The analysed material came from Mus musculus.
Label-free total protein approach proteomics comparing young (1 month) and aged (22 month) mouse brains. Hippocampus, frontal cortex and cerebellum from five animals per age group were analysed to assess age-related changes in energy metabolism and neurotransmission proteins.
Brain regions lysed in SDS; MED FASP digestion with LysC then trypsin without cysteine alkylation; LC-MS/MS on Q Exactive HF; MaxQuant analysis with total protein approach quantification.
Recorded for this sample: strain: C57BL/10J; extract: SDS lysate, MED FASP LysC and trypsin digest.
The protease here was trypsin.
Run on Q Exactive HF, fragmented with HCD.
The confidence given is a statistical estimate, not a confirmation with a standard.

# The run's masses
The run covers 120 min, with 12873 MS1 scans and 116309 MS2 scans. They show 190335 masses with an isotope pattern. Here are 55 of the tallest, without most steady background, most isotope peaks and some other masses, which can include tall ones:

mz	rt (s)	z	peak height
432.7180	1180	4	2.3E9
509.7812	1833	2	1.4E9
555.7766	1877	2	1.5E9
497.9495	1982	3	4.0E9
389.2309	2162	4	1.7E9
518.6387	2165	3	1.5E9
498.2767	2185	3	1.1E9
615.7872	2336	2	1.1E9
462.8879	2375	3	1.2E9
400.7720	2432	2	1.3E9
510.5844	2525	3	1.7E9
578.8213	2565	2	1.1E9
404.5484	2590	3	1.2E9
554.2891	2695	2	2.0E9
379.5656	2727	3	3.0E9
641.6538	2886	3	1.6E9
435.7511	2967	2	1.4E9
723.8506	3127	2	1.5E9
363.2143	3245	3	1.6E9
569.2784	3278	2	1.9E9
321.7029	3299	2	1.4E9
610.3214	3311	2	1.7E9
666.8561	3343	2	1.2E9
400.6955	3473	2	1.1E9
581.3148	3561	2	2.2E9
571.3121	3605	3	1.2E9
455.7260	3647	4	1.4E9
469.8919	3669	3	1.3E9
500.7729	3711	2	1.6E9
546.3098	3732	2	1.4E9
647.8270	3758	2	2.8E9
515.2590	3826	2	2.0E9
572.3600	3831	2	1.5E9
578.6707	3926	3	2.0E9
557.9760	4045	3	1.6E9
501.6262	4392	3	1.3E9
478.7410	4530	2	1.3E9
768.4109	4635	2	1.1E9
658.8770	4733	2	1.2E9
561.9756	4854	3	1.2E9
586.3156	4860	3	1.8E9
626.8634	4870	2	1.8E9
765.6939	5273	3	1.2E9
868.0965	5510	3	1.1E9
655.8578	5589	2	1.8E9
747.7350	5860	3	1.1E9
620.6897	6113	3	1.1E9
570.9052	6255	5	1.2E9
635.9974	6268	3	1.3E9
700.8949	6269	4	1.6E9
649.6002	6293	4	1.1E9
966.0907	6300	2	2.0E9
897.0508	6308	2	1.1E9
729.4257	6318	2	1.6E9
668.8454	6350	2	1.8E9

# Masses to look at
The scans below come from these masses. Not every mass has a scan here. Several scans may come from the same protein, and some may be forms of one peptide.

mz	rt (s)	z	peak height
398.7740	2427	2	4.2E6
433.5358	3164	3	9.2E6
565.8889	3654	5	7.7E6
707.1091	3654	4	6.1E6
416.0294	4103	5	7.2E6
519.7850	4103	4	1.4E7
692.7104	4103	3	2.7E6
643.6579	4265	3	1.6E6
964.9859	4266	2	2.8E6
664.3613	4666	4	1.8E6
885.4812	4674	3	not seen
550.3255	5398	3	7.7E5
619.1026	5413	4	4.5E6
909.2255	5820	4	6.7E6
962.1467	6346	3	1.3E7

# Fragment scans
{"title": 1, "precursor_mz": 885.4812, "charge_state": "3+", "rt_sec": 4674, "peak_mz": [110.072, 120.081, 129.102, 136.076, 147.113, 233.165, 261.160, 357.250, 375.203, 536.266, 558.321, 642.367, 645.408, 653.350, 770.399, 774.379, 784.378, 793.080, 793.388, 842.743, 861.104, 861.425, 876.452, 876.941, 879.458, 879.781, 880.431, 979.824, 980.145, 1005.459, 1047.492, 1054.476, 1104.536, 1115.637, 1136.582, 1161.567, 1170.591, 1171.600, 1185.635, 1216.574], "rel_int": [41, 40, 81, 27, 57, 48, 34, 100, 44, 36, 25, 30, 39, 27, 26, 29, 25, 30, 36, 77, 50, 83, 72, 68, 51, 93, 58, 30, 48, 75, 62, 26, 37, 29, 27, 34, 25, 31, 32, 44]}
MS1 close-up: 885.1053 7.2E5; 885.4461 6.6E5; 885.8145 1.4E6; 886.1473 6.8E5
Peaks accounted for:
147.113 → y1
1185.635 → y11
770.399 → y14^2
1115.637 → b11
558.321 → b11^2
642.367 → b13^2
129.102 → y1-H2O
110.072 → immonium H
136.076 → immonium Y
Best match: LLLPRGGSPHSPAWN[Deamidated]GYTPLHIAAK
Conf.: tentative
Protein: Ankyrin-1 (Ank1, Q02357), if the peptide is right

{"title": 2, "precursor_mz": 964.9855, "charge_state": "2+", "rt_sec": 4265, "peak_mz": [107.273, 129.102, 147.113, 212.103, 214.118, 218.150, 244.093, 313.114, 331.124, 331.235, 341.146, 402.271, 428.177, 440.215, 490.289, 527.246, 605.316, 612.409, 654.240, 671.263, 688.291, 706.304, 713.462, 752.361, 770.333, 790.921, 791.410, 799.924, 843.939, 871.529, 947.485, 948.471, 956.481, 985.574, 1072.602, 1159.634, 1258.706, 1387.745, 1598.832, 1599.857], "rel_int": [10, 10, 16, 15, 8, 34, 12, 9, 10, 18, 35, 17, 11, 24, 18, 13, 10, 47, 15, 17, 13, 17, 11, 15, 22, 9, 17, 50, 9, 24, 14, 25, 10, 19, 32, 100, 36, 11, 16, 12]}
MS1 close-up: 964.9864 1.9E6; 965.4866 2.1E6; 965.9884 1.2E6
Peaks accounted for:
147.113 → y1
218.150 → y2
331.235 → y3
402.271 → y4
612.409 → y6
713.462 → y7
871.529 → y9
985.574 → y10
1072.602 → y11
1159.634 → y12
1258.706 → y13
1387.745 → y14
1598.832 → y16
799.924 → y16^2
244.093 → b3
331.124 → b4
428.177 → b5
671.263 → b7
770.333 → b8
129.102 → y1-H2O
790.921 → y16-H2O^2
791.410 → y16-NH3^2
313.114 → b4-H2O
654.240 → b7-NH3
956.481 → prec-NH3^2
212.103 → int. PN
341.146 → int. PNE
440.215 → int. PNEV
527.246 → int. PNEVS
Best match: N[Deamidated]GASPNEVSSNGTTPLAIAK
Conf.: firm
Protein: Ankyrin-1 (Ank1, Q02357)

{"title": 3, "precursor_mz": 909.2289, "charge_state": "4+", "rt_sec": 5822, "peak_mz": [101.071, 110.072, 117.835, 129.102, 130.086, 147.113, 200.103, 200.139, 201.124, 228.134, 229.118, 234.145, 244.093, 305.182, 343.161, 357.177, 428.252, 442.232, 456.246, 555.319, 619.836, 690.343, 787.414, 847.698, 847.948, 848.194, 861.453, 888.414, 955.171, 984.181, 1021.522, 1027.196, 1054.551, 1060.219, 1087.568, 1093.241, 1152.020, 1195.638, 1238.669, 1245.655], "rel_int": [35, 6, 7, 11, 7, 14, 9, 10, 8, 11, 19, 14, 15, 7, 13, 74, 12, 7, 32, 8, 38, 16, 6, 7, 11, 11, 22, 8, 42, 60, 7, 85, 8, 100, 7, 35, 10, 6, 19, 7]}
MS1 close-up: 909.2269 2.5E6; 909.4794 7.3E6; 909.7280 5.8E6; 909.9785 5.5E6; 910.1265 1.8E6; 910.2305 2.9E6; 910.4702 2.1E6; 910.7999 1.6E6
Peaks accounted for:
147.113 → y1
234.145 → y2
305.182 → y3
690.343 → y6
861.453 → y23^3
955.171 → y26^3
984.181 → y27^3
1027.196 → y28^3
1060.219 → y29^3
1093.241 → y30^3
229.118 → b2
357.177 → b3
456.246 → b4
555.319 → b5
129.102 → y1-H2O
130.086 → y1-NH3
201.124 → a2
428.252 → a4
200.103 → int. QA
200.139 → int. QV-CO
228.134 → int. QV
244.093 → int. DQ
343.161 → int. DQV
442.232 → int. DQVV
101.071 → immonium Q
Best match: LDQVVESPAIPRIPCVTPETVVIRSEDQEQASK
Conf.: good
Protein: Ankyrin-1 (Ank1, Q02357)

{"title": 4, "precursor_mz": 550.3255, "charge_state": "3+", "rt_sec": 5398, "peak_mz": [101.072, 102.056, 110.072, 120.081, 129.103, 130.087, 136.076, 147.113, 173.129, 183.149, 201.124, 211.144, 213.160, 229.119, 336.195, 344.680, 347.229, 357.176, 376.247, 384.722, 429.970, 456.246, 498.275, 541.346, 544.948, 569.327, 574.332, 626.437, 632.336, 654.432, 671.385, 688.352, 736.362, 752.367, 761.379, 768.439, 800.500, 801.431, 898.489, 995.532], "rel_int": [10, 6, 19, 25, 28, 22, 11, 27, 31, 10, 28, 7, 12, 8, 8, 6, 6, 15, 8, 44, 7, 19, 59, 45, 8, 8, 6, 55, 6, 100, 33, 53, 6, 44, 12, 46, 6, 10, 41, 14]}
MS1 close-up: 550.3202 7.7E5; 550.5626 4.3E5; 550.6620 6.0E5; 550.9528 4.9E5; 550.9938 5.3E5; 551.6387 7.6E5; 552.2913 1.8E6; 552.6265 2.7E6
Peaks accounted for:
147.113 → y1
347.229 → y3
688.352 → y6
344.680 → y6^2
801.431 → y7
898.489 → y8
498.275 → y9^2
541.346 → b5
654.432 → b6
376.247 → b7^2
129.103 → y1-H2O
130.087 → y1-NH3
626.437 → a6
173.129 → int. SI-CO
183.149 → int. LP-CO
201.124 → int. SI
211.144 → int. LP
102.056 → immonium E
Best match: RTLLGLPPLPEDSIK
Conf.: firm
Protein: Striatin-interacting protein 1 (Strip1, Q8C079)

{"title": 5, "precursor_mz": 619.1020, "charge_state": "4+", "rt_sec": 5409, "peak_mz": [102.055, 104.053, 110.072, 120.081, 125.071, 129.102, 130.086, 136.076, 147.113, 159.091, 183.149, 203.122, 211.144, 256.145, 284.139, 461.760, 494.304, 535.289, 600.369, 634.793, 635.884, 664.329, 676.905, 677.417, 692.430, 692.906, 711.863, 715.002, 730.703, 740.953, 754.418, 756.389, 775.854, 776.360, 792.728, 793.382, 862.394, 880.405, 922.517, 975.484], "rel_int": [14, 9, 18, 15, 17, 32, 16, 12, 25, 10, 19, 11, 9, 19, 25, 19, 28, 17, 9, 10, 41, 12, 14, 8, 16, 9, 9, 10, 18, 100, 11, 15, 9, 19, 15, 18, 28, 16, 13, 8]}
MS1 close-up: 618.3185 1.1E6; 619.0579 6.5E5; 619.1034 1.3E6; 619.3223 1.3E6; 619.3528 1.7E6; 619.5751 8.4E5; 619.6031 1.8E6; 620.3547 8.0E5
Peaks accounted for: none made
Best match: no confident match

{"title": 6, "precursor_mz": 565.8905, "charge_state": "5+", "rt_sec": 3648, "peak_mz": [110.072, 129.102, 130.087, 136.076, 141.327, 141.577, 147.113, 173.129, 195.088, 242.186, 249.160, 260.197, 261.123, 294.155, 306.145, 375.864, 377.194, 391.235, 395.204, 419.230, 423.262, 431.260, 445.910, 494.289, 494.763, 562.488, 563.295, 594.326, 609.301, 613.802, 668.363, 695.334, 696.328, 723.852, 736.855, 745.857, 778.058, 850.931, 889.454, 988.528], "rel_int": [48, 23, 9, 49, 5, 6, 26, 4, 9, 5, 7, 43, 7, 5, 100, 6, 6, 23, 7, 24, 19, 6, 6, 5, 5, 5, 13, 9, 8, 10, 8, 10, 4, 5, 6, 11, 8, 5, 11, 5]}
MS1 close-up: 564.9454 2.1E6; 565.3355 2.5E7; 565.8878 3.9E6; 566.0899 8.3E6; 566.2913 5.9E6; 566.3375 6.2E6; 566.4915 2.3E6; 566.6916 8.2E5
Peaks accounted for:
147.113 → y1
260.197 → y2
431.260 → y4
594.326 → y5
889.454 → y8
988.528 → y9
494.763 → y9^2
563.295 → y10^2
375.864 → y10^3
668.363 → y12^2
445.910 → y12^3
778.058 → y21^3
195.088 → b2
294.155 → b3
395.204 → b4
609.301 → b6
613.802 → b12^2
695.334 → b13^2
745.857 → b14^2
850.931 → b16^2
129.102 → y1-H2O
130.087 → y1-NH3
242.186 → y2-H2O
377.194 → b4-H2O
736.855 → b14-H2O^2
562.488 → prec-NH3^5
110.072 → immonium H
136.076 → immonium Y
Best match: HGVTVDATTRMGYTPLHVASHYGNIK
Conf.: firm
Protein: Ankyrin-1 (Ank1, Q02357)

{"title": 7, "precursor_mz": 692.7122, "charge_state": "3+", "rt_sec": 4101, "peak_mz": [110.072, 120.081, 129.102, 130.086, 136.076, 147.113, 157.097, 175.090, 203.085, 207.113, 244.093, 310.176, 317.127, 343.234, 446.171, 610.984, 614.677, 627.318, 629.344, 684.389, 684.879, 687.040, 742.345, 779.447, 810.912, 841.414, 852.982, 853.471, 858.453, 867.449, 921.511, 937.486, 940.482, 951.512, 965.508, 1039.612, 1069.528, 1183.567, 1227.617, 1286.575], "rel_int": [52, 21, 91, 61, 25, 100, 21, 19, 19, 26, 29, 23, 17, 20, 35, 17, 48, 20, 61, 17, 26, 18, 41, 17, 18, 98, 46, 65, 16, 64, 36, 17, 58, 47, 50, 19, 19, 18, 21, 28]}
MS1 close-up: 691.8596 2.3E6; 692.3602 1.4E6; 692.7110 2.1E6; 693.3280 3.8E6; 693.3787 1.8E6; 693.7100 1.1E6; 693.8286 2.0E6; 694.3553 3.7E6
Peaks accounted for:
147.113 → y1
343.234 → y3
779.447 → y13^2
852.982 → y14^2
921.511 → y15^2
614.677 → y15^3
810.912 → b13^2
867.449 → b14^2
965.508 → b16^2
129.102 → y1-H2O
130.086 → y1-NH3
207.113 → a2
687.040 → prec-NH3^3
110.072 → immonium H
120.081 → immonium F
Best match: SFHFQSFRENRLAIPVK
Conf.: good
Protein: Ankyrin-1 (Ank1, Q02357)
Probably mixed in: VCNEVVDTCLYK/2 at m/z 693.33, with b2 203.085, y2 310.176, b3 317.127, b4 446.171, y5 627.318, y6 742.345, y7 841.414, y8 940.482, y9 1069.528, y10 1183.567, y11 1286.575

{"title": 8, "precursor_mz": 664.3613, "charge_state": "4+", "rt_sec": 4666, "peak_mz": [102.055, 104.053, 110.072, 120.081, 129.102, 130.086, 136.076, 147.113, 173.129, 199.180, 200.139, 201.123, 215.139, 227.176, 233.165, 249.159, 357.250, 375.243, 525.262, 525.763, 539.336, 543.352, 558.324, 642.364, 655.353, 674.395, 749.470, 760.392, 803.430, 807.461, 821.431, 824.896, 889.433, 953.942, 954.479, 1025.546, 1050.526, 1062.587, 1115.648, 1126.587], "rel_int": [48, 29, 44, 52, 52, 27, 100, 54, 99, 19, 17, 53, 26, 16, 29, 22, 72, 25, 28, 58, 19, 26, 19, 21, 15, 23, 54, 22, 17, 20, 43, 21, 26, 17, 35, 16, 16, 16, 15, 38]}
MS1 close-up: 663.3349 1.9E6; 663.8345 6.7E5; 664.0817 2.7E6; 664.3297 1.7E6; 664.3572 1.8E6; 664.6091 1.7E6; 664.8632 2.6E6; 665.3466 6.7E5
Peaks accounted for:
147.113 → y1
539.336 → y5
749.470 → y7
375.243 → y7^2
227.176 → b2
1115.648 → b11
558.324 → b11^2
642.364 → b13^2
821.431 → b16^2
129.102 → y1-H2O
130.086 → y1-NH3
200.139 → y2-H2O
201.123 → y2-NH3
199.180 → a2
110.072 → immonium H
136.076 → immonium Y
Best match: LLLPRGGSPHSPAWN[Deamidated]GYTPLHIAAK
Conf.: fair
Protein: Ankyrin-1 (Ank1, Q02357), if the peptide is right

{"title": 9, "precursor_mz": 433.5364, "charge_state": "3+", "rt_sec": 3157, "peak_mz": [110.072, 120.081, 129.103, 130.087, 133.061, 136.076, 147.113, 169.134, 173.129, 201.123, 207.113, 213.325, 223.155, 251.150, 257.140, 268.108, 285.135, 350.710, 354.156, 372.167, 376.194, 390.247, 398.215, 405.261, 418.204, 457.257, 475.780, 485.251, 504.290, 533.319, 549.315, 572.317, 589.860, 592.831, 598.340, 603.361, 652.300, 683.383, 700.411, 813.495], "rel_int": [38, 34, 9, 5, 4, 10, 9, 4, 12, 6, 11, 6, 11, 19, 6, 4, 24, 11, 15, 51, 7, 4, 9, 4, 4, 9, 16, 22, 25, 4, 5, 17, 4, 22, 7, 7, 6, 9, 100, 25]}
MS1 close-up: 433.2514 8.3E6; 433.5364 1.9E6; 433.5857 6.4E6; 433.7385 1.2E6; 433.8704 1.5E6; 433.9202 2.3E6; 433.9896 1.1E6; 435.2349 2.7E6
Peaks accounted for:
133.061 → y1
418.204 → y3
652.300 → y5
372.167 → b3
354.156 → b3-H2O
207.113 → a2
110.072 → immonium H
120.081 → immonium F
Best match: SFHFQSFREN
Conf.: tentative
Protein: Ankyrin-1 (Ank1, Q02357), if the peptide is right

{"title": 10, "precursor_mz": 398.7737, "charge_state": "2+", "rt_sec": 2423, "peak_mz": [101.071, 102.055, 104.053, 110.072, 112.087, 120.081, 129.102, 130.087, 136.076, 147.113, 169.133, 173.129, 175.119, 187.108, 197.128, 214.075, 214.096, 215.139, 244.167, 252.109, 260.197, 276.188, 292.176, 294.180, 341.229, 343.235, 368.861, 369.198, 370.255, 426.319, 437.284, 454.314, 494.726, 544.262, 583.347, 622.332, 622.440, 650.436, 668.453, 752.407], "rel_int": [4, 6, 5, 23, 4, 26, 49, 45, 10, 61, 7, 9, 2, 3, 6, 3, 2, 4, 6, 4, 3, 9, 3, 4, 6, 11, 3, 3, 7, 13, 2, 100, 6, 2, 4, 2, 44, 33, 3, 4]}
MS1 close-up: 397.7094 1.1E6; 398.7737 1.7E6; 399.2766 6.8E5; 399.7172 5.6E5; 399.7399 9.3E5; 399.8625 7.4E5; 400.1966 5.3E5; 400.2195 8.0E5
Peaks accounted for:
147.113 → y1
343.235 → y3
341.229 → b3
454.314 → b4
276.188 → b5^2
650.436 → b6
129.102 → y1-H2O
130.087 → y1-NH3
437.284 → b4-NH3
426.319 → a4
622.440 → a6
169.133 → int. PV-CO
197.128 → int. PV
112.087 → immonium R-NH3
Best match: RLAIPVK
Conf.: good
Protein: Ankyrin-1 (Ank1, Q02357)

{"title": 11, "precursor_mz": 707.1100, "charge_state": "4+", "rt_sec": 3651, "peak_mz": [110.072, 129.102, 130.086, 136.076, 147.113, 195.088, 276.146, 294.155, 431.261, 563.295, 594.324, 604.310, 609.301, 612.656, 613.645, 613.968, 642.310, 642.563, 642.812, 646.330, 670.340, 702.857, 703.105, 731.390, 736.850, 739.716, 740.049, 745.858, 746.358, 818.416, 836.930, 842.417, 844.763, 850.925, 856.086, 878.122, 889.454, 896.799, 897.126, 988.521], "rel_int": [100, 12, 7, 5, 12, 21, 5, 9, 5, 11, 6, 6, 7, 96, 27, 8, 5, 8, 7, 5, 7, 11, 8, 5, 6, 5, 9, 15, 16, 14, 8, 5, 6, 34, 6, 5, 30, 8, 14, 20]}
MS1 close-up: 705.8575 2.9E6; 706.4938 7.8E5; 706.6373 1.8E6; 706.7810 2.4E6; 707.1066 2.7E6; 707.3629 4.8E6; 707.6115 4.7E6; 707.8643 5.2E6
Same neutral mass as scan 6, at another charge and at about the same time. Recurring here: scan 6's b14^2, b16^2, y1, y4, y5, y8, y9 and y10^2.
Peaks accounted for:
147.113 → y1
431.261 → y4
594.324 → y5
731.390 → y6
818.416 → y7
889.454 → y8
988.521 → y9
563.295 → y10^2
739.716 → y20^3
844.763 → y23^3
896.799 → y25^3
195.088 → b2
294.155 → b3
609.301 → b6
745.858 → b14^2
850.925 → b16^2
646.330 → b18^3
856.086 → b24^3
129.102 → y1-H2O
130.086 → y1-NH3
276.146 → b3-H2O
736.850 → b14-H2O^2
842.417 → b16-NH3^2
702.857 → prec-NH3^4
110.072 → immonium H
136.076 → immonium Y
703.105 → prec-NH3^4 13C
740.049 → y20^3 13C
746.358 → b14^2 13C
897.126 → y25^3 13C
Best match: HGVTVDATTRMGYTPLHVASHYGNIK
Conf.: firm
Protein: Ankyrin-1 (Ank1, Q02357)

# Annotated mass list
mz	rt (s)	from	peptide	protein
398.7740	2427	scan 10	RLAIPVK	Ank1
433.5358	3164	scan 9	SFHFQSFREN (uncertain)	Ank1, if the peptide is right
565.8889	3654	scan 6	HGVTVDATTRMGYTPLHVASHYGNIK	Ank1
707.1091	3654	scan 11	HGVTVDATTRMGYTPLHVASHYGNIK	Ank1
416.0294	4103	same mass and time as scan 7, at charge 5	SFHFQSFRENRLAIPVK	Ank1
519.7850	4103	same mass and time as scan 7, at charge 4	SFHFQSFRENRLAIPVK	Ank1
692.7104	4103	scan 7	SFHFQSFRENRLAIPVK	Ank1
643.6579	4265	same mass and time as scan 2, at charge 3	N[Deamidated]GASPNEVSSNGTTPLAIAK	Ank1
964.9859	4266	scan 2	N[Deamidated]GASPNEVSSNGTTPLAIAK	Ank1
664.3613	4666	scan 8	LLLPRGGSPHSPAWN[Deamidated]GYTPLHIAAK (uncertain)	Ank1, if the peptide is right
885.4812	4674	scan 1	LLLPRGGSPHSPAWN[Deamidated]GYTPLHIAAK (only a guess)	Ank1, if the peptide is right
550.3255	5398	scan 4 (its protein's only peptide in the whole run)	RTLLGLPPLPEDSIK	Strip1 (rests on one peptide)
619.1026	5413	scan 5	unknown	-
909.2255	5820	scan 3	LDQVVESPAIPRIPCVTPETVVIRSEDQEQASK	Ank1
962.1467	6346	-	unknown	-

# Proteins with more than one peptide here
- Scans 2, 3, 6, 7, 10 and 11: 5 peptides of Ankyrin-1 (Ank1, Q02357). These scans cover residues 686-711, 752-771, 846-878 and 1308-1324 of its 1862 residues. Scans 1, 8 and 9 may belong here too.